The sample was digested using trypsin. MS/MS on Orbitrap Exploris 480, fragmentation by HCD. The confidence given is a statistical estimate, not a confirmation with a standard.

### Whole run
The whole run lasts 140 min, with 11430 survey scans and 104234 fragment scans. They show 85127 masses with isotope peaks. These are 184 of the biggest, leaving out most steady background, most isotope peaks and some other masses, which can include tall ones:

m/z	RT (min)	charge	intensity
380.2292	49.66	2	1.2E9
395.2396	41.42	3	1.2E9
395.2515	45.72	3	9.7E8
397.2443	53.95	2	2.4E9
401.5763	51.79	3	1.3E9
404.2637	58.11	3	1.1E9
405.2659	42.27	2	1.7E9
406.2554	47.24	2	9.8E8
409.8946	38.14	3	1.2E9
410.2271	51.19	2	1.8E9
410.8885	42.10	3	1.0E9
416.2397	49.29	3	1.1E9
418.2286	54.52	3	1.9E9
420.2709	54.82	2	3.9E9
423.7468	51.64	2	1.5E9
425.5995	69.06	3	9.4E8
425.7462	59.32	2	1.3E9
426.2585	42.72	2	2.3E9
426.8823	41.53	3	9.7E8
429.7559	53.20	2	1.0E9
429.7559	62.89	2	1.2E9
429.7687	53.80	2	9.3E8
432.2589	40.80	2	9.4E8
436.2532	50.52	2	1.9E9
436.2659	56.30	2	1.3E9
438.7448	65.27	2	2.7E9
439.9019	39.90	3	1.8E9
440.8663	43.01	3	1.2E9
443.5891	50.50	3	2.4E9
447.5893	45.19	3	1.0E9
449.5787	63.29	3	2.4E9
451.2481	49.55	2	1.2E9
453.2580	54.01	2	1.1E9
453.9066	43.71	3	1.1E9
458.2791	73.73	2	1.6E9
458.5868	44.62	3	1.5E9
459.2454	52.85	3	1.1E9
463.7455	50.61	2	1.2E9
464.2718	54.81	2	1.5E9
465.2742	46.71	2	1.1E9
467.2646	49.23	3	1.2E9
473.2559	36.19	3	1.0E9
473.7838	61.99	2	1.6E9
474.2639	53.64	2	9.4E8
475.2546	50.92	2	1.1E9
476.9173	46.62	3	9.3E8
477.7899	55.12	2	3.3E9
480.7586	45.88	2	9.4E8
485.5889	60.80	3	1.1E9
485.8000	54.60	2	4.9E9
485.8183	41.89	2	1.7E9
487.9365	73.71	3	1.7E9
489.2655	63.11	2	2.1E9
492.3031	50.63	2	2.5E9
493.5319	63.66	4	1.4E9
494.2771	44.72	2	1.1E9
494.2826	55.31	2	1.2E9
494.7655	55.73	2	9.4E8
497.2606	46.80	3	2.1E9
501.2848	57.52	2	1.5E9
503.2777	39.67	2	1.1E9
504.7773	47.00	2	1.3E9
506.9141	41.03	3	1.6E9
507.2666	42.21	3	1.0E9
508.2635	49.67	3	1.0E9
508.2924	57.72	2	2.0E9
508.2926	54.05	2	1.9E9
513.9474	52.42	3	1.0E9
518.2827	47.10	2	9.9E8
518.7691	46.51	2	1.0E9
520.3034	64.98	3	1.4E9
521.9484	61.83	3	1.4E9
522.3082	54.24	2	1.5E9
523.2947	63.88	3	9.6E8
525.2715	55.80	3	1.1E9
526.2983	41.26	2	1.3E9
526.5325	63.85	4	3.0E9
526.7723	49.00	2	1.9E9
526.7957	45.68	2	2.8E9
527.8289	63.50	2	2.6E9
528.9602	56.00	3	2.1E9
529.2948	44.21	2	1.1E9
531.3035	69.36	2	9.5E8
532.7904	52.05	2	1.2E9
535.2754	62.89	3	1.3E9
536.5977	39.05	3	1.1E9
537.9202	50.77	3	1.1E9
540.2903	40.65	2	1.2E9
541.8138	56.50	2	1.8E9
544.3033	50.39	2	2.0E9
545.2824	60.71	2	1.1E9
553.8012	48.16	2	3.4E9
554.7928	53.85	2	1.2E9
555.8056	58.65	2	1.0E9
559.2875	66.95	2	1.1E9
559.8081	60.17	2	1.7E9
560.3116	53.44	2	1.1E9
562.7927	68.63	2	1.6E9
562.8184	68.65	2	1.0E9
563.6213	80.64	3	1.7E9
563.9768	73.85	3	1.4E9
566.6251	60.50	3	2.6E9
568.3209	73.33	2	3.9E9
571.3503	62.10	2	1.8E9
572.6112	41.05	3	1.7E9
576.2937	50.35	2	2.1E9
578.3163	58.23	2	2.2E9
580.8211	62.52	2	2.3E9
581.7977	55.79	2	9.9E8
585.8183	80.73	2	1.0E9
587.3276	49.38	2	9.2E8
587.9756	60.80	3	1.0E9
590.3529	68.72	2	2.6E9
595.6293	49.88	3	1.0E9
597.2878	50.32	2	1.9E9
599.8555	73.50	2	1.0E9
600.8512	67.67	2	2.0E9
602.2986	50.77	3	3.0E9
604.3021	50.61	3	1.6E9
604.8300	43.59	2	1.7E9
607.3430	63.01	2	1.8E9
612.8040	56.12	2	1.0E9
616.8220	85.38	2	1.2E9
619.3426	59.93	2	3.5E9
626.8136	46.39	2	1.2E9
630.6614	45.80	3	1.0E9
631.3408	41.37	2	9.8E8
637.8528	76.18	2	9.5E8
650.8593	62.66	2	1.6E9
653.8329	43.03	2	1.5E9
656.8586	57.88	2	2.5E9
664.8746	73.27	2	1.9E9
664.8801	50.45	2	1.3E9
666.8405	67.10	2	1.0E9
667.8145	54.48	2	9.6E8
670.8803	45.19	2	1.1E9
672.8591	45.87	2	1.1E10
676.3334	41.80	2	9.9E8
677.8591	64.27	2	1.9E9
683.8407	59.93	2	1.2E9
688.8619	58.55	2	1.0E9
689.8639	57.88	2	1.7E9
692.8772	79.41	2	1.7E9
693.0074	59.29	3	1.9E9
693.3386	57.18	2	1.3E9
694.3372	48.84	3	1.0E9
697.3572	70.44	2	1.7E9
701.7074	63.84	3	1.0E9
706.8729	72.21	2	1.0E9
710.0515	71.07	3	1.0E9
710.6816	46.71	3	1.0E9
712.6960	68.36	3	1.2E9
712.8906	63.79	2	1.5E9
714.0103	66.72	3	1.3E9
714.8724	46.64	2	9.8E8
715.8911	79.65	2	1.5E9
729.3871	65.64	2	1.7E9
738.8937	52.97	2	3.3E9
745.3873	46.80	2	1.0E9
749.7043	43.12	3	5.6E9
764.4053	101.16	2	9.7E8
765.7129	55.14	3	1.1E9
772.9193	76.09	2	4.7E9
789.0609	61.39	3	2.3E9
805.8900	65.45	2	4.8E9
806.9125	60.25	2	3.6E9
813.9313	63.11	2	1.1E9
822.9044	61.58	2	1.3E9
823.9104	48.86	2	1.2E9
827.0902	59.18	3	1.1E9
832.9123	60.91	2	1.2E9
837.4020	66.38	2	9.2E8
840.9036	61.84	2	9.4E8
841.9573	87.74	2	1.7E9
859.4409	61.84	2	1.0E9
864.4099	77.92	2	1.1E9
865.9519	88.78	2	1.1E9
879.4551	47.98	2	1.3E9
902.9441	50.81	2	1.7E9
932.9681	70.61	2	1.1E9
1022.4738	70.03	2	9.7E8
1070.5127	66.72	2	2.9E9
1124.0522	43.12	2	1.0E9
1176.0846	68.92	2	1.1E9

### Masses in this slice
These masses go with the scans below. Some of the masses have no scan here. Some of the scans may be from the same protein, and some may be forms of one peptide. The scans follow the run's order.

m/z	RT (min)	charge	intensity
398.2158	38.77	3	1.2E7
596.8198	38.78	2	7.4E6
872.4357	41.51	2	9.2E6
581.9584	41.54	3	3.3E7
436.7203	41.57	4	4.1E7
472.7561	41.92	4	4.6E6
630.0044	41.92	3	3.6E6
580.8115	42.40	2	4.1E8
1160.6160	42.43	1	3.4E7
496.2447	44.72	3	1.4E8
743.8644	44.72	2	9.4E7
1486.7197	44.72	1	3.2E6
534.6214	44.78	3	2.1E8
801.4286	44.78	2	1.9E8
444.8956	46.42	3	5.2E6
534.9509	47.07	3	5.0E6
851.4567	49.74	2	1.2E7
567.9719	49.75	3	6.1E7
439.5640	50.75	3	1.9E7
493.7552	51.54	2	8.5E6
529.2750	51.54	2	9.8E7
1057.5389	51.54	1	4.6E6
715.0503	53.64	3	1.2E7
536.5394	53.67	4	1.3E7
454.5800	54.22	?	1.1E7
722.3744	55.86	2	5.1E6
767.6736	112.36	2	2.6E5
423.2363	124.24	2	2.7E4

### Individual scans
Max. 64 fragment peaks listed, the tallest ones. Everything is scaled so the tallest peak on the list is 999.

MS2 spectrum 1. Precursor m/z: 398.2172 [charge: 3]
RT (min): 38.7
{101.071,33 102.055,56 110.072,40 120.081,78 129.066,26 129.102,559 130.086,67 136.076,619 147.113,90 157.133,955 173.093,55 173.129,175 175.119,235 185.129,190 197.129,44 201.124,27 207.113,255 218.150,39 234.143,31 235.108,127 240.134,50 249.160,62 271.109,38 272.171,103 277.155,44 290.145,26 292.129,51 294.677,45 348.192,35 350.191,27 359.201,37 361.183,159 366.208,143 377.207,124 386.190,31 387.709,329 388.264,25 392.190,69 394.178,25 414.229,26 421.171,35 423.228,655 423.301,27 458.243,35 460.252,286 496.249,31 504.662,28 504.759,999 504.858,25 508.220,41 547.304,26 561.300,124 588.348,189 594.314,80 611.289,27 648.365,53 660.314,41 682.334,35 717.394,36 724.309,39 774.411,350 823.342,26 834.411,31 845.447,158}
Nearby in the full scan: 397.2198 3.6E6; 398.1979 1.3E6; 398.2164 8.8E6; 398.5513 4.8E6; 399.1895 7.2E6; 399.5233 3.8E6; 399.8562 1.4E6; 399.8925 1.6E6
Peak identities:
  175.119 y1+ +R
  290.145 y2+ +D
  361.183 y3+ +A
  460.252 y4+ +V
  588.348 y5+ +K
  294.677 y5++
  717.394 y6+ +E
  359.201 y6++
  774.411 y7+ +G
  387.709 y7++
  845.447 y8+ +A
  423.228 y8++
  504.759 y9++ +Y
  561.300 y10++ +L
  185.129 b2+ +AL
  348.192 b3+ +Y
  350.191 y6-H2O++
  496.249 y9-NH3++
  458.243 b5-H2O+
  157.133 a2+
  101.071 AG-CO internal
  129.066 AG internal
  207.113 YA-CO internal
  235.108 YA internal
  249.160 LY-CO internal
  277.155 LY internal
  292.129 YAG internal
  421.171 YAGE internal
  102.055 E immonium
  136.076 Y immonium
Leading candidate: ALYAGEKVADR
Confidence in the match: 0.99
Alternatives: none in contention
Source protein: YtxH domain-containing protein (DW712_04500, A0A139KM07, Bacteroides intestinalis)

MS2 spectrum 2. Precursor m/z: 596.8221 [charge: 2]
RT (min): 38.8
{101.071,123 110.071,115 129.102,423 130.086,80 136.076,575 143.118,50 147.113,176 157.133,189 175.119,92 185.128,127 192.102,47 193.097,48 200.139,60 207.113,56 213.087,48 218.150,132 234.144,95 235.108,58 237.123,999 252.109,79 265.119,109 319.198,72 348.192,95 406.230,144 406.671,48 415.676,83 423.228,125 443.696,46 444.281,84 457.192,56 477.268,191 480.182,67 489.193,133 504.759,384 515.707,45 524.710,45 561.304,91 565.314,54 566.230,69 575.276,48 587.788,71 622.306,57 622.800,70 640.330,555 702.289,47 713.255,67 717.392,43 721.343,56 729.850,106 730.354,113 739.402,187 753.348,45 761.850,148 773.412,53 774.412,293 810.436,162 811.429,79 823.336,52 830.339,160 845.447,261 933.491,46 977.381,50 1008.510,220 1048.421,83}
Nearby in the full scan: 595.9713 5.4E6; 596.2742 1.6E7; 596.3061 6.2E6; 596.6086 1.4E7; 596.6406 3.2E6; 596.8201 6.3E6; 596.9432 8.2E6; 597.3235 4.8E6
Same neutral mass as scan 1, in a different charge state and at about the same time. The peaks in common include scan 1's b3+, y1+, y6+, y7+, y8+, y8++, y9++ and y10++.
Peak identities:
  175.119 y1+ +R
  717.392 y6+
  774.412 y7+ +G
  845.447 y8+ +A
  423.228 y8++
  1008.510 y9+ +Y
  504.759 y9++
  561.304 y10++ +L
  185.128 b2+ +AL
  348.192 b3+ +Y
  157.133 a2+
  136.076 Y immonium
Leading candidate: ALYAGEKVADR
Confidence in the match: 0.99
Alternatives: none in contention
Source protein: YtxH domain-containing protein (DW712_04500, A0A139KM07, Bacteroides intestinalis)
Likely co-fragmented peptide: TYGGHGEQM(ox)AVYASTAK (3+, m/z 596.27): y1+ 147.113, y2+ 218.150, b2+ 265.119, y3+ 319.198, y4+ 406.230, y5+ 477.268, y6+ 640.330, b7+ 702.289, y7+ 739.402, y8+ 810.436, b8+ 830.339, b9+ 977.381, b10+ 1048.421

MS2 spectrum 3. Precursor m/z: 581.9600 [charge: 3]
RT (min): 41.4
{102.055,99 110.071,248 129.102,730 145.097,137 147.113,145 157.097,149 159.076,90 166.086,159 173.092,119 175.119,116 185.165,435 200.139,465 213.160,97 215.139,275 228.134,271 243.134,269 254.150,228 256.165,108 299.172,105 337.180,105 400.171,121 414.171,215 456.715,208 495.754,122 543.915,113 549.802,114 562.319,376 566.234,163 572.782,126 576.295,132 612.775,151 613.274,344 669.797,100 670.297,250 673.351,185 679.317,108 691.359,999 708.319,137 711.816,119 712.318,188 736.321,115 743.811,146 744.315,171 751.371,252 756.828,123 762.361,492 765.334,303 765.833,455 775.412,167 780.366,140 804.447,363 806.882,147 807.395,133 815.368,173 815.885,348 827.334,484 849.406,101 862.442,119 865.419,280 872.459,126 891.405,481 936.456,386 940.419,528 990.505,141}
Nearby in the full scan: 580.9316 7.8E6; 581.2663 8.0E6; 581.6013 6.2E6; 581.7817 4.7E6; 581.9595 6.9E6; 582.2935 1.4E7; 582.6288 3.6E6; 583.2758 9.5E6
Peak identities:
  147.113 y1+ +K
  562.319 y5+
  691.359 y6+ +E
  804.447 y7+ +I
  751.371 y13++
  815.885 y14++ +E
  243.134 b2+ +IE
  827.334 b7+
  414.171 b7++
  940.419 b8+ +L
  129.102 y1-H2O+
  673.351 y6-H2O+
  337.180 y6-H2O++
  806.882 y14-H2O++
  215.139 a2+
  102.055 E immonium
  110.071 H immonium
Leading candidate: IEGHTEC(cam)LIESAKEK
Confidence in the match: 0.99
Alternatives: none in contention
Source protein: YtxH domain-containing protein (DW712_04500, A0A139KM07, Bacteroides intestinalis)

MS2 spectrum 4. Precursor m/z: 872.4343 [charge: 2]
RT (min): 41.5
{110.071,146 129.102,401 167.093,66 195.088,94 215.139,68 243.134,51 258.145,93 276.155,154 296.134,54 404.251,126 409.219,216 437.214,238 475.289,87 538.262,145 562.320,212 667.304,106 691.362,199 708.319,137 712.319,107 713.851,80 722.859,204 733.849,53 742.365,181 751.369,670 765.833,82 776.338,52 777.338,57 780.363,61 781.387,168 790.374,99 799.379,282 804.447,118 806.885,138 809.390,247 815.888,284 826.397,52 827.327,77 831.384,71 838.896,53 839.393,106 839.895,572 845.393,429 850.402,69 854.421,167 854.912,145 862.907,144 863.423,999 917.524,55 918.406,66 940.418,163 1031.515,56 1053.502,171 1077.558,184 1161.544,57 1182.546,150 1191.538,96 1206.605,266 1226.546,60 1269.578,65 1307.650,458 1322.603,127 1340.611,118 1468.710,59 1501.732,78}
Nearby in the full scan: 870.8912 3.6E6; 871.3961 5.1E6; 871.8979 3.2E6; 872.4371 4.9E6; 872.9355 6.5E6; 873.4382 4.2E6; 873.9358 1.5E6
Same neutral mass as scan 3, at another charge and at about the same time. The peaks in common include scan 3's b2+, b7+, b8+, y5+, y6+, y7+, y13++ and y14++.
Peak identities:
  276.155 y2+ +EK
  404.251 y3+ +K
  475.289 y4+ +A
  562.320 y5+ +S
  691.362 y6+ +E
  804.447 y7+ +I
  917.524 y8+ +L
  1077.558 y9+ +C(cam)
  1206.605 y10+ +E
  1307.650 y11+ +T
  722.859 y12++ +H
  1501.732 y13+ +G
  751.369 y13++
  815.888 y14++ +E
  243.134 b2+ +IE
  437.214 b4+ +GH
  538.262 b5+ +T
  667.304 b6+ +E
  827.327 b7+ +C(cam)
  940.418 b8+ +L
  1053.502 b9+ +I
  1182.546 b10+ +E
  1269.578 b11+ +S
  1340.611 b12+ +A
  1468.710 b13+ +K
  799.379 b14++ +E
  129.102 y1-H2O+
  258.145 y2-H2O+
  713.851 y12-H2O++
  742.365 y13-H2O++
  806.885 y14-H2O++
  1322.603 b12-H2O+
  790.374 b14-H2O++
  215.139 a2+
  409.219 a4+
  863.423 p-H2O++
  167.093 GH-CO internal
  195.088 GH internal
  296.134 GHT internal
  110.071 H immonium
Leading candidate: IEGHTEC(cam)LIESAKEK
Confidence in the match: 0.99
Alternatives: none in contention
Source protein: YtxH domain-containing protein (DW712_04500, A0A139KM07, Bacteroides intestinalis)

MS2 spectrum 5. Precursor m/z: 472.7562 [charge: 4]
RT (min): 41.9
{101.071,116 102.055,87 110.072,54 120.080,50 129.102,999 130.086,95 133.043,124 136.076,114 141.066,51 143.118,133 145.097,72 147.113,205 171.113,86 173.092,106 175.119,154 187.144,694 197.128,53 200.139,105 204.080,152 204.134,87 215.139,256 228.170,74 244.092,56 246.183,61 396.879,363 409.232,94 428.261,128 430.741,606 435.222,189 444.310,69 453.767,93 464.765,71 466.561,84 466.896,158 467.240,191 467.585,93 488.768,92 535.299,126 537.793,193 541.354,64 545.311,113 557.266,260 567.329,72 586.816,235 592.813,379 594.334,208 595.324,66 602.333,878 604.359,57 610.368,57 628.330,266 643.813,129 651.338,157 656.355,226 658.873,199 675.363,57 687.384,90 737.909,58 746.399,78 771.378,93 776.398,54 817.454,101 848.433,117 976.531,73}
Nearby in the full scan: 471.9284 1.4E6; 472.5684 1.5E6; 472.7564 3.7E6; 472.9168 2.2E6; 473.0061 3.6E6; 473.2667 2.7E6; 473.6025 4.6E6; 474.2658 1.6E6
Peak identities:
  147.113 y1+ +K
  204.134 y2+ +G
  675.363 y6+
  746.399 y7+ +A
  537.793 y10++ +AEK
  594.334 y11++ +I
  687.384 y13++ +SV
  737.909 y14++ +T
  171.113 b2+ +VA
  129.102 y1-H2O+
  130.086 y1-NH3+
  143.118 a2+
  102.055 E immonium
Leading candidate: VANETSVIAEKAN(deam)DIKGK
Confidence in the match: 0.85
Alternatives: none of these (0.15)
Source protein: YtxH domain-containing protein (DW712_04500, A0A139KM07, Bacteroides intestinalis)

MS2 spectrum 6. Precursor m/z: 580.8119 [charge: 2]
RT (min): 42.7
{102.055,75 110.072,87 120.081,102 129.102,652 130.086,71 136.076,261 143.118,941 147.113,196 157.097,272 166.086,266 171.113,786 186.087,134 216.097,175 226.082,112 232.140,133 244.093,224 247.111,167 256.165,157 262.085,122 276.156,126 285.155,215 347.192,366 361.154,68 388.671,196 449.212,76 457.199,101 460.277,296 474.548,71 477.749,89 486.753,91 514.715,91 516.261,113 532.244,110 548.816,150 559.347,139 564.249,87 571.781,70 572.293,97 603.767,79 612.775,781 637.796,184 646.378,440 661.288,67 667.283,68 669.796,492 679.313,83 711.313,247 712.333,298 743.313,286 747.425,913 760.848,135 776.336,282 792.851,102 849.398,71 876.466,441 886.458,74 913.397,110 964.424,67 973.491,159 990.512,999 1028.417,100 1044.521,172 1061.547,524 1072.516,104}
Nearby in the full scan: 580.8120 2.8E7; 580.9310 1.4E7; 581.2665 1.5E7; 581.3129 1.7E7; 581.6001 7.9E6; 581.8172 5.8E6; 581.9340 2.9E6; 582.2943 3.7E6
Peak identities:
  147.113 y1+ +K
  276.156 y2+ +E
  347.192 y3+ +A
  460.277 y4+ +I
  559.347 y5+ +V
  646.378 y6+ +S
  747.425 y7+ +T
  876.466 y8+ +E
  990.512 y9+ +N
  1061.547 y10+ +A
  171.113 b2+ +VA
  285.155 b3+ +N
  129.102 y1-H2O+
  130.086 y1-NH3+
  973.491 y9-NH3+
  486.753 y9-H2O++
  1044.521 y10-NH3+
  143.118 a2+
  572.293 p-NH3++
  186.087 AN internal
  216.097 NE-CO internal
  226.082 NE-H2O internal
  244.093 NE internal
  102.055 E immonium
Leading candidate: VANETSVIAEK
Confidence in the match: 0.99
Alternatives: none in contention
Source protein: YtxH domain-containing protein (DW712_04500, A0A139KM07, Bacteroides intestinalis)
Likely co-fragmented peptide: GVVM(ox)NPVDHPM(ox)GGGEGR (3+, m/z 580.93): b2+ 157.097, y2+ 232.140, b3+ 256.165, y6+ 532.244, y8+ 776.336, y9+ 913.397, y10+ 1028.417

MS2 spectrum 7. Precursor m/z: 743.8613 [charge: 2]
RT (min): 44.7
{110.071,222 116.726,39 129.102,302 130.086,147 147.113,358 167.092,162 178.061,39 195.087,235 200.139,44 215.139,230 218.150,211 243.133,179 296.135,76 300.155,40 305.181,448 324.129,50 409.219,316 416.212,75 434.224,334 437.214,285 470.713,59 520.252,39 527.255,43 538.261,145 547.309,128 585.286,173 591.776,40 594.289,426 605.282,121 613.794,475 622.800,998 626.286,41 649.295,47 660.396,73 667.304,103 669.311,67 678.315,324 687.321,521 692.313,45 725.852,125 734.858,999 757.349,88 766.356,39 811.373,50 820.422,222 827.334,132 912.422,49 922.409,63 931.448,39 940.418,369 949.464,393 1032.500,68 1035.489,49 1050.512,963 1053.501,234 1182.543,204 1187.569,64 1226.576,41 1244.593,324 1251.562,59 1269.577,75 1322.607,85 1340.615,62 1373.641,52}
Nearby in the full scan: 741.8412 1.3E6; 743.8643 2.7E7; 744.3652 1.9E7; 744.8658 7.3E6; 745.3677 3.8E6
Against scan 4, the neutral mass is about 257.15 Da lighter. The peaks in common include scan 4's b5+, b6+, b7+, b8+, b9+, b10+, b11+ and b12+. Moved by the same mass: scan 4's y4+ to 218.150 (y2+ here), y5+ to 305.181 (y3+ here), y6+ to 434.224 (y4+ here), y7+ to 547.309 (y5+ here), y9+ to 820.422 (y7+ here).
Peak identities:
  147.113 y1+ +K
  218.150 y2+ +A
  305.181 y3+ +S
  434.224 y4+ +E
  547.309 y5+ +I
  660.396 y6+ +L
  820.422 y7+ +C(cam)
  949.464 y8+ +E
  1050.512 y9+ +T
  1187.569 y10+ +H
  594.289 y10++
  1244.593 y11+ +G
  622.800 y11++
  1373.641 y12+ +E
  687.321 y12++
  243.133 b2+ +IE
  300.155 b3+ +G
  437.214 b4+ +H
  538.261 b5+ +T
  667.304 b6+ +E
  827.334 b7+ +C(cam)
  940.418 b8+ +L
  470.713 b8++
  1053.501 b9+ +I
  527.255 b9++
  1182.543 b10+ +E
  591.776 b10++
  1269.577 b11+ +S
  1340.615 b12+ +A
  129.102 y1-H2O+
  130.086 y1-NH3+
  200.139 y2-H2O+
  416.212 y4-H2O+
  931.448 y8-H2O+
  1032.500 y9-H2O+
  585.286 y10-H2O++
  1226.576 y11-H2O+
  613.794 y11-H2O++
  678.315 y12-H2O++
  520.252 b5-H2O+
  649.295 b6-H2O+
  922.409 b8-H2O+
  1035.489 b9-H2O+
  1251.562 b11-H2O+
  626.286 b11-H2O++
  1322.607 b12-H2O+
  215.139 a2+
  409.219 a4+
  912.422 a8+
  734.858 p-H2O++
  167.092 GH-CO internal
  195.087 GH internal
  296.135 GHT internal
  324.129 EGH internal
  110.071 H immonium
Leading candidate: IEGHTEC(cam)LIESAK
Confidence in the match: 0.99
Alternatives: none in contention
Source protein: YtxH domain-containing protein (DW712_04500, A0A139KM07, Bacteroides intestinalis)

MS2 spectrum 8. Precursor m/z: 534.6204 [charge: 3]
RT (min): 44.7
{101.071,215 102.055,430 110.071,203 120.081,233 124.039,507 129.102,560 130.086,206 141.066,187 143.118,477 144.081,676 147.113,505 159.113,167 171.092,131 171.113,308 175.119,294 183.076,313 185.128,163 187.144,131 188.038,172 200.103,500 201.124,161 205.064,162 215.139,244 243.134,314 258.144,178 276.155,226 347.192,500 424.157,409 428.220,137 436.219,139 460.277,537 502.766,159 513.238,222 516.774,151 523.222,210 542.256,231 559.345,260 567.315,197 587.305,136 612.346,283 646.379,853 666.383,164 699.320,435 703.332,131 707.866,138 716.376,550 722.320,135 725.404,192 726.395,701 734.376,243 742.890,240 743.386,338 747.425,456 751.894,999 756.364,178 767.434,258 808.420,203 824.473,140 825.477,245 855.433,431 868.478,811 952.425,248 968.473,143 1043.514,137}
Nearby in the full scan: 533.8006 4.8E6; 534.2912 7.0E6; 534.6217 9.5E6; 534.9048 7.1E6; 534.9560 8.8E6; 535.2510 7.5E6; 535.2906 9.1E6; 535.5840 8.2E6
Against scan 6, the neutral mass is about 441.23 Da heavier. The peaks in common include scan 6's b2+, y1+, y2+, y3+, y4+, y5+, y6+ and y7+. Shifted by that mass: scan 6's b3+ to 726.395 (b7+ here).
Peak identities:
  147.113 y1+ +K
  276.155 y2+ +E
  347.192 y3+ +A
  460.277 y4+ +I
  559.345 y5+ +V
  646.379 y6+ +S
  747.425 y7+ +T
  716.376 y13++
  751.894 y14++ +A
  171.113 b2+ +VA
  612.346 b6+
  726.395 b7+ +N
  855.433 b8+ +E
  428.220 b8++
  1043.514 b10+ +TS
  129.102 y1-H2O+
  130.086 y1-NH3+
  707.866 y13-NH3++
  742.890 y14-H2O++
  743.386 y14-NH3++
  143.118 a2+
  258.144 a3+
  185.128 IA internal
  102.055 E immonium
Leading candidate: VADRVANETSVIAEK
Confidence in the match: 0.99
Alternatives: none in contention
Source protein: YtxH domain-containing protein (DW712_04500, A0A139KM07, Bacteroides intestinalis)

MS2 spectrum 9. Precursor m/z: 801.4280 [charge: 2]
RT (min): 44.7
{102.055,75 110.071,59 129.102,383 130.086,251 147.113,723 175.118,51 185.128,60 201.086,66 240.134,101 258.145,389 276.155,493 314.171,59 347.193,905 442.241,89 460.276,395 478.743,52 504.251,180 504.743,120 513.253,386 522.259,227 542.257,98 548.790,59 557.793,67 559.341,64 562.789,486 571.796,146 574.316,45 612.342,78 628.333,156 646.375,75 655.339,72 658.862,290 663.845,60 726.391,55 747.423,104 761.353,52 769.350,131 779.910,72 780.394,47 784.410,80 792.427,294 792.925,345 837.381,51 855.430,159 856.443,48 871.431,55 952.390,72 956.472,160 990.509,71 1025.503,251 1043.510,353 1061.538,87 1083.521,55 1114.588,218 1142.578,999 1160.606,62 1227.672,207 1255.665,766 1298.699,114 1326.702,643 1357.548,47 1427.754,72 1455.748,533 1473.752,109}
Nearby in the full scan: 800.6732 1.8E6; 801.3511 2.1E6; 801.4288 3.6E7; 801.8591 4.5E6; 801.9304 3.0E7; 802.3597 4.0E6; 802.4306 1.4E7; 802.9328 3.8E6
Same neutral mass as scan 8, at another charge and at about the same time. Recurring here: scan 8's b10+, y1+, y2+, y3+, y4+, y5+, y6+ and y7+.
Peak identities:
  147.113 y1+ +K
  276.155 y2+ +E
  347.193 y3+ +A
  460.276 y4+ +I
  559.341 y5+ +V
  646.375 y6+ +S
  747.423 y7+ +T
  990.509 y9+ +NE
  1061.538 y10+ +A
  1160.606 y11+ +V
  658.862 y12++ +R
  442.241 b4+
  612.342 b6+ +VA
  726.391 b7+ +N
  855.430 b8+ +E
  956.472 b9+ +T
  478.743 b9++
  1043.510 b10+ +S
  522.259 b10++
  1142.578 b11+ +V
  571.796 b11++
  1255.665 b12+ +I
  628.333 b12++
  1326.702 b13+ +A
  1455.748 b14+ +E
  129.102 y1-H2O+
  130.086 y1-NH3+
  1298.699 y12-H2O+
  1025.503 b10-H2O+
  513.253 b10-H2O++
  562.789 b11-H2O++
  655.339 b13-NH3++
  258.145 a3+
  1114.588 a11+
  1227.672 a12+
  1427.754 a14+
  792.427 p-H2O++
  185.128 IA internal
  201.086 AE internal
  314.171 IAE internal
  102.055 E immonium
  792.925 p-H2O++ M+1
Leading candidate: VADRVANETSVIAEK
Confidence in the match: 0.99
Alternatives: none in contention
Source protein: YtxH domain-containing protein (DW712_04500, A0A139KM07, Bacteroides intestinalis)

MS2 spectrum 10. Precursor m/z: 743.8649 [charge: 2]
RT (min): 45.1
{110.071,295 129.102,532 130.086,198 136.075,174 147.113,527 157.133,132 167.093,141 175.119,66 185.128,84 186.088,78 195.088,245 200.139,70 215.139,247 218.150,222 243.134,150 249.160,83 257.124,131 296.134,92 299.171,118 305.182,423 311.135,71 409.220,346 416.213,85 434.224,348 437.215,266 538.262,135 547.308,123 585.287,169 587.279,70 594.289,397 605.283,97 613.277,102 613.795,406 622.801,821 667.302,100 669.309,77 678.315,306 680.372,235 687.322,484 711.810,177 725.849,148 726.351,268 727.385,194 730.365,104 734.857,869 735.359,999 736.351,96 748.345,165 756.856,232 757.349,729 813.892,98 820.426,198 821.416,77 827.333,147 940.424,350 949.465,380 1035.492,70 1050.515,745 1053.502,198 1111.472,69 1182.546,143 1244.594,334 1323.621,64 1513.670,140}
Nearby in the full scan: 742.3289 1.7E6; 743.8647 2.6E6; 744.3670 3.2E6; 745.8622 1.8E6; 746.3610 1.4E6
The same precursor as scan 7 and at about the same time. Recurring here: that scan's y5+, y7+, y8+, y9+, y10++, y11+, y11++ and y12++.
Peak identities:
  147.113 y1+ +K
  218.150 y2+ +A
  305.182 y3+ +S
  434.224 y4+ +E
  547.308 y5+ +I
  820.426 y7+ +C(cam)L
  949.465 y8+ +E
  1050.515 y9+ +T
  594.289 y10++ +H
  1244.594 y11+ +G
  622.801 y11++
  687.322 y12++ +E
  243.134 b2+ +IE
  437.215 b4+ +GH
  538.262 b5+ +T
  667.302 b6+ +E
  827.333 b7+ +C(cam)
  940.424 b8+ +L
  1053.502 b9+ +I
  1182.546 b10+ +E
  129.102 y1-H2O+
  130.086 y1-NH3+
  200.139 y2-H2O+
  416.213 y4-H2O+
  585.287 y10-H2O++
  613.795 y11-H2O++
  678.315 y12-H2O++
  1035.492 b9-H2O+
  215.139 a2+
  409.220 a4+
  734.857 p-H2O++
  167.093 GH-CO internal
  195.088 GH internal
  296.134 GHT internal
  110.071 H immonium
  735.359 p-H2O++ M+1
Leading candidate: IEGHTEC(cam)LIESAK
Confidence in the match: 0.99
Alternatives: none in contention
Source protein: YtxH domain-containing protein (DW712_04500, A0A139KM07, Bacteroides intestinalis)

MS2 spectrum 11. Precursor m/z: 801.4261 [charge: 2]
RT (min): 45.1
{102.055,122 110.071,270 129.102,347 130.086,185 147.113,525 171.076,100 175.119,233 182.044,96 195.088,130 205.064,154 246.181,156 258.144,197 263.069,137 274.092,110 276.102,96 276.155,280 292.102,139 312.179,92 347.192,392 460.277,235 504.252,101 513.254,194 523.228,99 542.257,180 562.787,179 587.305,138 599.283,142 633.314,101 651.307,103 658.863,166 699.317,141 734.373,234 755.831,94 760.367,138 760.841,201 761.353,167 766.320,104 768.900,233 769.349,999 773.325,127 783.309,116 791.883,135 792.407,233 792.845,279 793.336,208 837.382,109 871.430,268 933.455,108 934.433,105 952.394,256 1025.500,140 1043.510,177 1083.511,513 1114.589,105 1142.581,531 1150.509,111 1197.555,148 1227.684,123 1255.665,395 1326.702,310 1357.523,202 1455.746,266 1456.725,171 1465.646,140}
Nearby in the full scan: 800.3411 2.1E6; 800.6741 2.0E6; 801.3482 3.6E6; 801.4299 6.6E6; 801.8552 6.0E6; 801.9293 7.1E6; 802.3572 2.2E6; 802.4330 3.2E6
Same neutral mass as scan 8, at another charge and at about the same time. Shared peaks include that scan's b10+, y1+, y2+, y3+ and y4+.
Peak identities:
  147.113 y1+ +K
  276.155 y2+ +E
  347.192 y3+ +A
  460.277 y4+ +I
  658.863 y12++
  1043.510 b10+
  1142.581 b11+ +V
  1255.665 b12+ +I
  1326.702 b13+ +A
  1455.746 b14+ +E
  129.102 y1-H2O+
  130.086 y1-NH3+
  1025.500 b10-H2O+
  513.254 b10-H2O++
  562.787 b11-H2O++
  258.144 a3+
  1114.589 a11+
  102.055 E immonium
Leading candidate: VADRVANETSVIAEK
Confidence in the match: 0.90
Alternatives: none in contention
Source protein: YtxH domain-containing protein (DW712_04500, A0A139KM07, Bacteroides intestinalis)
Likely co-fragmented peptide: GM(ox)AENPDHFFQHR (2+, m/z 801.35): y1+ 175.119, b2+ 205.064, b3+ 276.102, y2+ 312.179, y4+ 587.305, y5+ 734.373, y6+ 871.430, y8+ 1083.511, y9+ 1197.555

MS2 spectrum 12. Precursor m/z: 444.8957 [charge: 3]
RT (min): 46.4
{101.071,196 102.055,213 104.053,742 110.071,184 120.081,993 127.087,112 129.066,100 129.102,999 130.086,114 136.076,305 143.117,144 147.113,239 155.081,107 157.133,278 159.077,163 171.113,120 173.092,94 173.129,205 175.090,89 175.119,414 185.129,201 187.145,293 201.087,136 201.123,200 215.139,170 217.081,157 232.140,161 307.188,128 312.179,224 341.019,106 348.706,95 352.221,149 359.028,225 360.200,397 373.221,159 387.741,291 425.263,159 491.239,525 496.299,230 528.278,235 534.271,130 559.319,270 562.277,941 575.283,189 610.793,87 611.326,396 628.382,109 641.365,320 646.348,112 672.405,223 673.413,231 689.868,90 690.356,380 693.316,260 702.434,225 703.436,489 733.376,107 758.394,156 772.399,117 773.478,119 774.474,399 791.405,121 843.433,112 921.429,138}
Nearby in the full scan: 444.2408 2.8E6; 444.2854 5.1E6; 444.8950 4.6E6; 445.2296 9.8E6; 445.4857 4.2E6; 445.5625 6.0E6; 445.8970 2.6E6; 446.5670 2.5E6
Peak identities:
  175.119 y1+ +R
  312.179 y2+ +H
  425.263 y3+ +L
  496.299 y4+ +A
  611.326 y5+ +D
  758.394 y6+ +F
  575.283 b5+
  102.055 E immonium
  104.053 M immonium
  110.071 H immonium
  120.081 F immonium
Leading candidate: M(ox)KAEVFDALHR
Confidence in the match: 0.99
Alternatives: none in contention
Source protein: YtxH domain-containing protein (DW712_04500, A0A139KM07, Bacteroides intestinalis)

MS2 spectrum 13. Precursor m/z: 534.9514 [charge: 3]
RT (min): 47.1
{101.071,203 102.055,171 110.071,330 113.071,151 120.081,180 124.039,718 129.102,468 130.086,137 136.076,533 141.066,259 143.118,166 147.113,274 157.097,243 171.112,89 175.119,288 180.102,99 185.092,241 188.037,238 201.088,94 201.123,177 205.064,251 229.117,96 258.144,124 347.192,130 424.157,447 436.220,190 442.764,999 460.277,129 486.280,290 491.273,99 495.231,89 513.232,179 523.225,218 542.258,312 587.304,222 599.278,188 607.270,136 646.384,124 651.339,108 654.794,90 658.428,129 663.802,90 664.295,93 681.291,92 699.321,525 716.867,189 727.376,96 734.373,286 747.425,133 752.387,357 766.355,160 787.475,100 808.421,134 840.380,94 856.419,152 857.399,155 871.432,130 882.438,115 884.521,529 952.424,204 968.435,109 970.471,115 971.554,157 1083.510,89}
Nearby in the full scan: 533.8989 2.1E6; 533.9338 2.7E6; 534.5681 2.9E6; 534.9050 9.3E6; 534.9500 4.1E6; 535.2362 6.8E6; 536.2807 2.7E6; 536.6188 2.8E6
Compared with scan 9, this peptide measures about 0.99 Da heavier. The peaks in common include that scan's y1+, y3+, y4+, y6+ and y7+. Moved by the same mass: scan 9's b7+ to 727.376, b8+ to 856.419.
Peak identities:
  147.113 y1+ +K
  347.192 y3+ +AE
  460.277 y4+ +I
  646.384 y6+ +SV
  747.425 y7+ +T
  716.867 y13++
  752.387 y14++ +A
  171.112 b2+ +VA
  727.376 b7+
  856.419 b8+ +E
  129.102 y1-H2O+
  130.086 y1-NH3+
  143.118 a2+
  258.144 a3+
  102.055 E immonium
Leading candidate: VADRVAN(deam)ETSVIAEK
Confidence in the match: 0.95
Alternatives: none in contention
Source protein: YtxH domain-containing protein (DW712_04500, A0A139KM07, Bacteroides intestinalis)

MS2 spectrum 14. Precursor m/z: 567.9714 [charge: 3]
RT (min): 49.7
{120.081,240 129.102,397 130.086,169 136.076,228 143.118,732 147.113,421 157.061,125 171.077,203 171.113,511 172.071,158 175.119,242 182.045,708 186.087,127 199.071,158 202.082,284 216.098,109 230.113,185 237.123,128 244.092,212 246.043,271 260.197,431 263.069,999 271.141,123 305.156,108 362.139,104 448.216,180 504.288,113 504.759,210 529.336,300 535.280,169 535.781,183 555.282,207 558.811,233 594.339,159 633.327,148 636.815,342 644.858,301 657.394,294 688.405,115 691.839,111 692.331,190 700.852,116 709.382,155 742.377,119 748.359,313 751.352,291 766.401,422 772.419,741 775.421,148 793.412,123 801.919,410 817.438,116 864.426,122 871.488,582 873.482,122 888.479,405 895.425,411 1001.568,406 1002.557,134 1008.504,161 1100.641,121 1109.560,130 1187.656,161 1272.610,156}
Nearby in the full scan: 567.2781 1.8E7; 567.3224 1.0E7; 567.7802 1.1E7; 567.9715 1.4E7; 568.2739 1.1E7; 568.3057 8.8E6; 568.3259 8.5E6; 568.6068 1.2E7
Against scan 6, the neutral mass is about 541.28 Da heavier. The peaks in common include scan 6's b2+ and y1+. Moved by the same mass: scan 6's y2+ to 817.438 (y7+ here), y3+ to 888.479 (y8+ here), y4+ to 1001.568 (y9+ here), y5+ to 1100.641 (y10+ here), y6+ to 1187.656 (y11+ here).
Peak identities:
  147.113 y1+ +K
  260.197 y2+ +I
  688.405 y6+
  817.438 y7+ +E
  888.479 y8+ +A
  1001.568 y9+ +I
  1100.641 y10+ +V
  1187.656 y11+ +S
  594.339 y11++
  644.858 y12++ +T
  709.382 y13++ +E
  766.401 y14++ +N
  801.919 y15++ +A
  171.113 b2+ +VA
  129.102 y1-H2O+
  130.086 y1-NH3+
  793.412 y15-NH3++
  143.118 a2+
Leading candidate: VANETSVIAEKANDIK
Confidence in the match: 0.99
Alternatives: none in contention
Source protein: YtxH domain-containing protein (DW712_04500, A0A139KM07, Bacteroides intestinalis)
Likely co-fragmented peptide: SNTQYTLFDESKNR (3+, m/z 568.27): y1+ 175.119, b2+ 202.082, y4+ 504.288, y5+ 633.327, y6+ 748.359, y7+ 895.425, y8+ 1008.504, y9+ 1109.560

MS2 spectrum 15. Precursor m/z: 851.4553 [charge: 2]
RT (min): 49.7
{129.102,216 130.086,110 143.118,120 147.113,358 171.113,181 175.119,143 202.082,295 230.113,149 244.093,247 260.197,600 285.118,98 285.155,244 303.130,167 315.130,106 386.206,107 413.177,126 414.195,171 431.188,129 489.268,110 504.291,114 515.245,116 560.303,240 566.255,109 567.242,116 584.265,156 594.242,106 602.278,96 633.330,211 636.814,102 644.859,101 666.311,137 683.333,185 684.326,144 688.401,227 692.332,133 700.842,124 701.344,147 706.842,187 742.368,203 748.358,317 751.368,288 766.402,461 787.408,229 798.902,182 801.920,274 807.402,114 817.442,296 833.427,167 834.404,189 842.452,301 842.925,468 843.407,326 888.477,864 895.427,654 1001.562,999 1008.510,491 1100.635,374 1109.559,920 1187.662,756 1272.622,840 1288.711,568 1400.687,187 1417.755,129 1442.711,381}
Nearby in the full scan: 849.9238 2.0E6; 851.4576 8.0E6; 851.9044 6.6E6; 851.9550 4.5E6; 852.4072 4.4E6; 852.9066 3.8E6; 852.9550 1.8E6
Same neutral mass as scan 14, in a different charge state and at about the same time. The peaks in common include that scan's y7+, y8+, y9+, y10+, y11+, y12++, y14++ and y15++.
Peak identities:
  147.113 y1+ +K
  260.197 y2+ +I
  489.268 y4+ +ND
  560.303 y5+ +A
  688.401 y6+ +K
  817.442 y7+ +E
  888.477 y8+ +A
  1001.562 y9+ +I
  1100.635 y10+ +V
  1187.662 y11+ +S
  1288.711 y12+ +T
  644.859 y12++
  1417.755 y13+ +E
  766.402 y14++ +N
  801.920 y15++ +A
  171.113 b2+ +VA
  285.155 b3+ +N
  414.195 b4+ +E
  515.245 b5+ +T
  602.278 b6+ +S
  701.344 b7+ +V
  1442.711 b14+
  129.102 y1-H2O+
  130.086 y1-NH3+
  584.265 b6-H2O+
  683.333 b7-H2O+
  684.326 b7-NH3+
  143.118 a2+
  386.206 a4+
  842.452 p-H2O++
  244.093 NE internal
  315.130 ANE internal
Leading candidate: VANETSVIAEKANDIK
Confidence in the match: 0.99
Alternatives: none in contention
Source protein: YtxH domain-containing protein (DW712_04500, A0A139KM07, Bacteroides intestinalis)
Likely co-fragmented peptide: SNTQYTLFDESKNR (2+, m/z 851.91): y1+ 175.119, b2+ 202.082, b3+ 303.130, b4+ 431.188, y4+ 504.291, y5+ 633.330, y6+ 748.358, y7+ 895.427, y8+ 1008.510, y9+ 1109.559, y10+ 1272.622, y11+ 1400.687

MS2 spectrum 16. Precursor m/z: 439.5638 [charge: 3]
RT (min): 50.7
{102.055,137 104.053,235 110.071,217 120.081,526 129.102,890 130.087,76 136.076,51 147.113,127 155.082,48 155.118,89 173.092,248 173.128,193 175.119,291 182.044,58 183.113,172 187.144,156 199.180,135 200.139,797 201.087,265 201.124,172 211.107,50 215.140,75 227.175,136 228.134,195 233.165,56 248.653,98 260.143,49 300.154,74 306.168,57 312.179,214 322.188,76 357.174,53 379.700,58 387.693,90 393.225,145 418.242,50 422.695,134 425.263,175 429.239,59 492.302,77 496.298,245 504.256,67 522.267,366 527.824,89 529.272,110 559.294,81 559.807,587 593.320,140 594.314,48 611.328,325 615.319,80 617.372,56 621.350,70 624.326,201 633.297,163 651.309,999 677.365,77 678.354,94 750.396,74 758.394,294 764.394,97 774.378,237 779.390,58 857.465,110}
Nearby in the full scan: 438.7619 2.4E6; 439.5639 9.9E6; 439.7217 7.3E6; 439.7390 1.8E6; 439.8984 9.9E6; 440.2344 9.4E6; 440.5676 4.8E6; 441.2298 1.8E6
Relative to scan 12, this peptide measures about 16.00 Da lighter. Shared peaks include scan 12's y1+, y2+, y3+, y4+, y5+ and y6+. Shifted by that mass: scan 12's b5+ to 559.294.
Peak identities:
  175.119 y1+ +R
  312.179 y2+ +H
  425.263 y3+ +L
  496.298 y4+ +A
  248.653 y4++
  611.328 y5+ +D
  306.168 y5++
  758.394 y6+ +F
  379.700 y6++
  857.465 y7+ +V
  429.239 y7++
  529.272 y9++ +AE
  593.320 y10++ +K
  260.143 b2+ +MK
  559.294 b5+ +AEV
  300.154 AEV internal
  102.055 E immonium
  104.053 M immonium
  110.071 H immonium
  120.081 F immonium
Leading candidate: MKAEVFDALHR
Confidence in the match: 0.99
Alternatives: none in contention
Source protein: YtxH domain-containing protein (DW712_04500, A0A139KM07, Bacteroides intestinalis)
Likely co-fragmented peptide: NLEEAFR (2+, m/z 439.72): b2+ 228.134, y2+ 322.188, y3+ 393.225, y4+ 522.267, y5+ 651.309, y6+ 764.394

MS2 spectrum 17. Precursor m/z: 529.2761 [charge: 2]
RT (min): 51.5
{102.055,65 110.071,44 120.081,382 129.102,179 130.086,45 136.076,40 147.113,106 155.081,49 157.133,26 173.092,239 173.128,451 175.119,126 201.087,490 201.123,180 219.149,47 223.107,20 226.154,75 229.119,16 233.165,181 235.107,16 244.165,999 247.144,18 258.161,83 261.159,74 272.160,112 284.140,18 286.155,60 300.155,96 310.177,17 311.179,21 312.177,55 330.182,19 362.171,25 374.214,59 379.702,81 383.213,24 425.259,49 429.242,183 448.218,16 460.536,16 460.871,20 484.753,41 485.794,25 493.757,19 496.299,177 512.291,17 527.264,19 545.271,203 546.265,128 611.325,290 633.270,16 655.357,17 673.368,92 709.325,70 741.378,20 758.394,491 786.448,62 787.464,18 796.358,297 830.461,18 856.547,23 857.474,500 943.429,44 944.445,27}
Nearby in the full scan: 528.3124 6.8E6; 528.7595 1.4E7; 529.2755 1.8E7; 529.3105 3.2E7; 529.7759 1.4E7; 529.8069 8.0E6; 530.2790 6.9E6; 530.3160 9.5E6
Against scan 16, this peptide measures about 259.13 Da lighter. Shared peaks include scan 16's y1+, y2+, y3+, y4+, y5+, y6+ and y6++. Moved by the same mass: scan 16's b5+ to 300.155 (b3+ here).
Peak identities:
  175.119 y1+ +R
  312.177 y2+ +H
  425.259 y3+ +L
  496.299 y4+ +A
  611.325 y5+ +D
  758.394 y6+ +F
  379.702 y6++
  493.757 y8++ +EV
  201.087 b2+ +AE
  300.155 b3+ +V
  484.753 y8-H2O++
  173.092 a2+
  272.160 a3+
  201.123 EV-CO internal
  219.149 VF-CO internal
  229.119 EV internal
  247.144 VF internal
  362.171 VFD internal
  102.055 E immonium
  110.071 H immonium
  120.081 F immonium
Leading candidate: AEVFDALHR
Confidence in the match: 0.99
Alternatives: none in contention
Source protein: YtxH domain-containing protein (DW712_04500, A0A139KM07, Bacteroides intestinalis)
Likely co-fragmented peptide: LFSYGDAQR (2+, m/z 528.76): b2+ 261.159, y3+ 374.214, y5+ 546.265, y6+ 709.325, y7+ 796.358, y8+ 943.429

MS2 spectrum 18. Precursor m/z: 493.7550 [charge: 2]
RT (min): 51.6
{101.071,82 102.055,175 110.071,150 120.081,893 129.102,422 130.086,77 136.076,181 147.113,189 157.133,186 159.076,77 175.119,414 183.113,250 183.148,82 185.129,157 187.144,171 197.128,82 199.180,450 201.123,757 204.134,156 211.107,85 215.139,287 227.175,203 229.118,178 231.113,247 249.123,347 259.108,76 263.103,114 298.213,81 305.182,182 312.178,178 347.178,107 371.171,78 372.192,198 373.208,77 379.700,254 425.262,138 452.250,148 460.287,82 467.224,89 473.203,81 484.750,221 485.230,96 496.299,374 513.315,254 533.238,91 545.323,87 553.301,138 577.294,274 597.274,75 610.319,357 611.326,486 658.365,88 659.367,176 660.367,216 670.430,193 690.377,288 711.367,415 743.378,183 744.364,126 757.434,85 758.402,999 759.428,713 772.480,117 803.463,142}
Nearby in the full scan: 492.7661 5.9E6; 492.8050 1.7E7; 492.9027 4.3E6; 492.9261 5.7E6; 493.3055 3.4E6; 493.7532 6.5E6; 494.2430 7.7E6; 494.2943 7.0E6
Against scan 17, the neutral mass is about 71.04 Da lighter. The two peak together, so the shorter may have broken off the longer in the ion source. The peaks in common include scan 17's y1+, y2+, y3+, y4+, y5+ and y6++. Shifted by that mass: scan 17's b3+ to 229.118 (b2+ here).
Peak identities:
  175.119 y1+ +R
  312.178 y2+ +H
  425.262 y3+ +L
  496.299 y4+ +A
  611.326 y5+ +D
  379.700 y6++ +F
  229.118 b2+ +EV
  211.107 b2-H2O+
  473.203 b4-H2O+
  102.055 a1+
  201.123 a2+
  484.750 p-H2O++
  110.071 H immonium
  120.081 F immonium
Leading candidate: EVFDALHR
Confidence in the match: 0.99
Alternatives: none in contention
Source protein: YtxH domain-containing protein (DW712_04500, A0A139KM07, Bacteroides intestinalis)

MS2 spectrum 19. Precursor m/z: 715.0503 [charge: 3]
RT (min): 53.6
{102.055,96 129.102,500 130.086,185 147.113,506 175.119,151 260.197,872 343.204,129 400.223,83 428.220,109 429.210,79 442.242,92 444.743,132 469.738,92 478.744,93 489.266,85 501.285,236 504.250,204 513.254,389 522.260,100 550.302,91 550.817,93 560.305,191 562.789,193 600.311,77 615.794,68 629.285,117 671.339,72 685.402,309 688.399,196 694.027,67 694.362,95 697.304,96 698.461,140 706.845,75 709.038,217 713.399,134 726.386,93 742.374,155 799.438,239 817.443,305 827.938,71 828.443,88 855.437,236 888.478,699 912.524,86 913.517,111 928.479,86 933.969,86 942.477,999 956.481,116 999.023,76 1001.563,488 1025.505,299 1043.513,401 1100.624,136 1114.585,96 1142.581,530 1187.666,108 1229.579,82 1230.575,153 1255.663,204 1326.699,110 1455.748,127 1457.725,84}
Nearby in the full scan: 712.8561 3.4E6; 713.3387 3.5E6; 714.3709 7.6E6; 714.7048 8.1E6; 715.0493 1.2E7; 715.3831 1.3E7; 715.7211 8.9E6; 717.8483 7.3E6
Relative to scan 15, the neutral mass is about 441.23 Da heavier. Recurring here: scan 15's y4+, y5+, y6+, y7+, y8+, y9+, y10+ and y11+. Moved by the same mass: that scan's b3+ to 726.386 (b7+ here), b4+ to 855.437 (b8+ here), b5+ to 956.481 (b9+ here), b6+ to 1043.513 (b10+ here), b7+ to 1142.581 (b11+ here).
Peak identities:
  147.113 y1+ +K
  260.197 y2+ +I
  489.266 y4+ +ND
  560.305 y5+ +A
  688.399 y6+ +K
  817.443 y7+ +E
  888.478 y8+ +A
  444.743 y8++
  1001.563 y9+ +I
  501.285 y9++
  1100.624 y10+ +V
  550.817 y10++
  1187.666 y11+ +S
  442.242 b4+
  726.386 b7+ +VAN
  855.437 b8+ +E
  428.220 b8++
  956.481 b9+ +T
  478.744 b9++
  1043.513 b10+ +S
  522.260 b10++
  1142.581 b11+ +V
  1255.663 b12+ +I
  1326.699 b13+ +A
  1455.748 b14+ +E
  827.938 b16++ +KA
  942.477 b18++ +ND
  999.023 b19++ +I
  129.102 y1-H2O+
  130.086 y1-NH3+
  799.438 y7-H2O+
  400.223 y7-H2O++
  469.738 b9-H2O++
  1025.505 b10-H2O+
  513.254 b10-H2O++
  562.789 b11-H2O++
  933.969 b18-NH3++
  1114.585 a11+
  429.210 KAND internal
  102.055 E immonium
  828.443 b16++ M+1
Leading candidate: VADRVANETSVIAEKANDIK
Confidence in the match: 0.99
Alternatives: none in contention
Source protein: YtxH domain-containing protein (DW712_04500, A0A139KM07, Bacteroides intestinalis)
Likely co-fragmented peptide: GRLDGTLSQDGELNPDKVAR (3+, m/z 714.37): y1+ 175.119, b6+ 600.311, y6+ 685.402, b7+ 713.399, y8+ 912.524, b9+ 928.479, b12+ 1229.579

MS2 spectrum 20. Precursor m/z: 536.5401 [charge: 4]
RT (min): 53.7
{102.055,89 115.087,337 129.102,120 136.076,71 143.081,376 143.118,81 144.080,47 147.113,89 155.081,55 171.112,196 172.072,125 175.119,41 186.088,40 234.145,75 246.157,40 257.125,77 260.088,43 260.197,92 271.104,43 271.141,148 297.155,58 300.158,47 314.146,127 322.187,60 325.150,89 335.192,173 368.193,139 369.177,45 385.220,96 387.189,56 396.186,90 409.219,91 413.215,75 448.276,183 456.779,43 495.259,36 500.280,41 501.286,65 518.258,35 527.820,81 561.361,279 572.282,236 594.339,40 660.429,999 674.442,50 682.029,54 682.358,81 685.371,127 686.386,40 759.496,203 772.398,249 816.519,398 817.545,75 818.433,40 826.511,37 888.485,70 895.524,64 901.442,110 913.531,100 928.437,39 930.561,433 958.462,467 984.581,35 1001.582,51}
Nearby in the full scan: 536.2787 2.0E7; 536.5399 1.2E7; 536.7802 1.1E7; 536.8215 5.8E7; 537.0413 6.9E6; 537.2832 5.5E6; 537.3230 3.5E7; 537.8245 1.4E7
The same neutral mass as scan 19, at another charge and at about the same time. Shared peaks include that scan's y1+, y2+, y8+, y9+ and y9++.
Peak identities:
  147.113 y1+ +K
  260.197 y2+ +I
  409.219 y7++
  888.485 y8+ +A
  1001.582 y9+ +I
  501.286 y9++
  594.339 y11++ +SV
  682.029 y19+++
  171.112 b2+ +VA
  129.102 y1-H2O+
  143.118 a2+
  102.055 E immonium
  682.358 y19+++ M+1
Leading candidate: VADRVANETSVIAEKANDIK
Confidence in the match: 0.90
Alternatives: none in contention
Source protein: YtxH domain-containing protein (DW712_04500, A0A139KM07, Bacteroides intestinalis)
Likely co-fragmented peptide: IGESIYYAR (2+, m/z 536.28): y1+ 175.119, y2+ 246.157, b3+ 300.158, b4+ 387.189, y4+ 572.282, y5+ 685.371, y6+ 772.398, y7+ 901.442, y8+ 958.462

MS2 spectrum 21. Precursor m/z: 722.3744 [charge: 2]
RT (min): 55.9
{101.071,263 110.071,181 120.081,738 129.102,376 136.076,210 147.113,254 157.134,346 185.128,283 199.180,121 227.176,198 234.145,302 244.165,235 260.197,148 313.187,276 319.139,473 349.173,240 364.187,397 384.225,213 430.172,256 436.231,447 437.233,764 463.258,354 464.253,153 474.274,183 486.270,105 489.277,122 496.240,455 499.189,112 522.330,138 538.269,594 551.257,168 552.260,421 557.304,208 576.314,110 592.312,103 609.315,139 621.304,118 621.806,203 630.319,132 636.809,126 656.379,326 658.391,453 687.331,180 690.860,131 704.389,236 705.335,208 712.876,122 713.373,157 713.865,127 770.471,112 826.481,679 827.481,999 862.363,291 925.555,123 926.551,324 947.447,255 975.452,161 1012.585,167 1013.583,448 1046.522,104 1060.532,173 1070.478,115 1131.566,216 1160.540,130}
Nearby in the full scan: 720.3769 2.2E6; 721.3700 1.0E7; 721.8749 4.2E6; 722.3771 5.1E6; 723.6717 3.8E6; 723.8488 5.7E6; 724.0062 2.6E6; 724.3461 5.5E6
Peak identities:
  947.447 y7+
  1060.532 y8+ +I
  1131.566 y9+ +A
  630.319 y10++ +Q
  185.128 b2+ +AI
  313.187 b3+ +Q
  384.225 b4+ +A
  592.312 b10++
  621.806 y10-NH3++
  157.134 a2+
  713.373 p-H2O++
  713.865 p-NH3++
  101.071 Q immonium
  110.071 H immonium
  136.076 Y immonium
Leading candidate: AIQAIEEKYHLE
Confidence in the match: 0.90
Alternatives: none in contention
Source protein: Uncharacterized protein (BILFYP9_03044, A0A6N2W9Y5, Bacteroides intestinalis)

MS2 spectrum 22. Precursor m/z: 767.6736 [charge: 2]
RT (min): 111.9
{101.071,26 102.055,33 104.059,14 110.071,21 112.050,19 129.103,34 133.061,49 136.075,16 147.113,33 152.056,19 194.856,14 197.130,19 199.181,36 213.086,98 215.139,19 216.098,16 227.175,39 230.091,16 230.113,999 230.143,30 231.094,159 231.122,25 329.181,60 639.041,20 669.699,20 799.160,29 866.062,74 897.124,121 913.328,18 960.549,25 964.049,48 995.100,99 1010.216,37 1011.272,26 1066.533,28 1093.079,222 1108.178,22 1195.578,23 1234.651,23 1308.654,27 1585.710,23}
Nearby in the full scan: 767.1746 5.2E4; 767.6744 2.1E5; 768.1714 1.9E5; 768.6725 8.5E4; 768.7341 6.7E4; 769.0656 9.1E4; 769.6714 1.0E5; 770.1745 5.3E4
Peak identities: nothing assigned
Leading candidate: none found

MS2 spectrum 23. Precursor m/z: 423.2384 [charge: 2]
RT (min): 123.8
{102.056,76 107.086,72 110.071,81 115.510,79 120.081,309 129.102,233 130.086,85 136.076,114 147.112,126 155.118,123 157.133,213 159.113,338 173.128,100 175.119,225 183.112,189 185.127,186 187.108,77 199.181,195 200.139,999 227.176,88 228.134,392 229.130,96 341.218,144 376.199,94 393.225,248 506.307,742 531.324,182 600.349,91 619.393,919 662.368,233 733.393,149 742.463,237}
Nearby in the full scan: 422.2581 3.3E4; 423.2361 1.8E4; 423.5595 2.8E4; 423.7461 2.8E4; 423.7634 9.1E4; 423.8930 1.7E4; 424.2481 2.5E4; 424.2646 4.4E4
Peak identities: nothing assigned
Leading candidate: unknown

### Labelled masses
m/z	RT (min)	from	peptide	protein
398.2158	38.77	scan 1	ALYAGEKVADR	YtxH domain-containing protein (A0A139KM07)
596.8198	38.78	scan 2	ALYAGEKVADR	YtxH domain-containing protein (A0A139KM07)
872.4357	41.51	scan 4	IEGHTEC(cam)LIESAKEK	YtxH domain-containing protein (A0A139KM07)
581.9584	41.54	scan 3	IEGHTEC(cam)LIESAKEK	YtxH domain-containing protein (A0A139KM07)
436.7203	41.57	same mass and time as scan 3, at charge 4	IEGHTEC(cam)LIESAKEK	YtxH domain-containing protein (A0A139KM07)
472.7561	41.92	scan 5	VANETSVIAEKAN(deam)DIKGK	YtxH domain-containing protein (A0A139KM07)
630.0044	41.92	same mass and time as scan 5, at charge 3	VANETSVIAEKAN(deam)DIKGK	YtxH domain-containing protein (A0A139KM07)
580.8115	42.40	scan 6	VANETSVIAEK	YtxH domain-containing protein (A0A139KM07)
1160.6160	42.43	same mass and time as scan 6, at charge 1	VANETSVIAEK	YtxH domain-containing protein (A0A139KM07)
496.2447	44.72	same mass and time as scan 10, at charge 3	IEGHTEC(cam)LIESAK	YtxH domain-containing protein (A0A139KM07)
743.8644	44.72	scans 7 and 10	IEGHTEC(cam)LIESAK	YtxH domain-containing protein (A0A139KM07)
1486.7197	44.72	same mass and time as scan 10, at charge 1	IEGHTEC(cam)LIESAK	YtxH domain-containing protein (A0A139KM07)
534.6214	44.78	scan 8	VADRVANETSVIAEK	YtxH domain-containing protein (A0A139KM07)
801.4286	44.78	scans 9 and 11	VADRVANETSVIAEK	YtxH domain-containing protein (A0A139KM07)
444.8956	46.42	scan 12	M(ox)KAEVFDALHR	YtxH domain-containing protein (A0A139KM07)
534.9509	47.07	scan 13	VADRVAN(deam)ETSVIAEK	YtxH domain-containing protein (A0A139KM07)
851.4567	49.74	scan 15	VANETSVIAEKANDIK	YtxH domain-containing protein (A0A139KM07)
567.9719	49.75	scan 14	VANETSVIAEKANDIK	YtxH domain-containing protein (A0A139KM07)
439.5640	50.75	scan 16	MKAEVFDALHR	YtxH domain-containing protein (A0A139KM07)
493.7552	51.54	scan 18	EVFDALHR	YtxH domain-containing protein (A0A139KM07)
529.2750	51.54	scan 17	AEVFDALHR	YtxH domain-containing protein (A0A139KM07)
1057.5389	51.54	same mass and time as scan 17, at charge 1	AEVFDALHR	YtxH domain-containing protein (A0A139KM07)
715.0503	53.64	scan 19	VADRVANETSVIAEKANDIK	YtxH domain-containing protein (A0A139KM07)
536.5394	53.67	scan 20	VADRVANETSVIAEKANDIK	YtxH domain-containing protein (A0A139KM07)
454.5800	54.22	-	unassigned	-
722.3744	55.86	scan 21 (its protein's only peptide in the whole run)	AIQAIEEKYHLE	Uncharacterized protein (A0A6N2W9Y5) (rests on one peptide)
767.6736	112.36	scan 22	unassigned	-
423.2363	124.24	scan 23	unassigned	-

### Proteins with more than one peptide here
- Scans 1, 2, 3, 4, 5, 6, 7, 8, 9, 10, 11, 12, 13, 14, 15, 16, 17, 18, 19 and 20: 11 peptides of YtxH domain-containing protein (DW712_04500, A0A139KM07, Bacteroides intestinalis). These scans cover residues 34-88 of its 98 residues.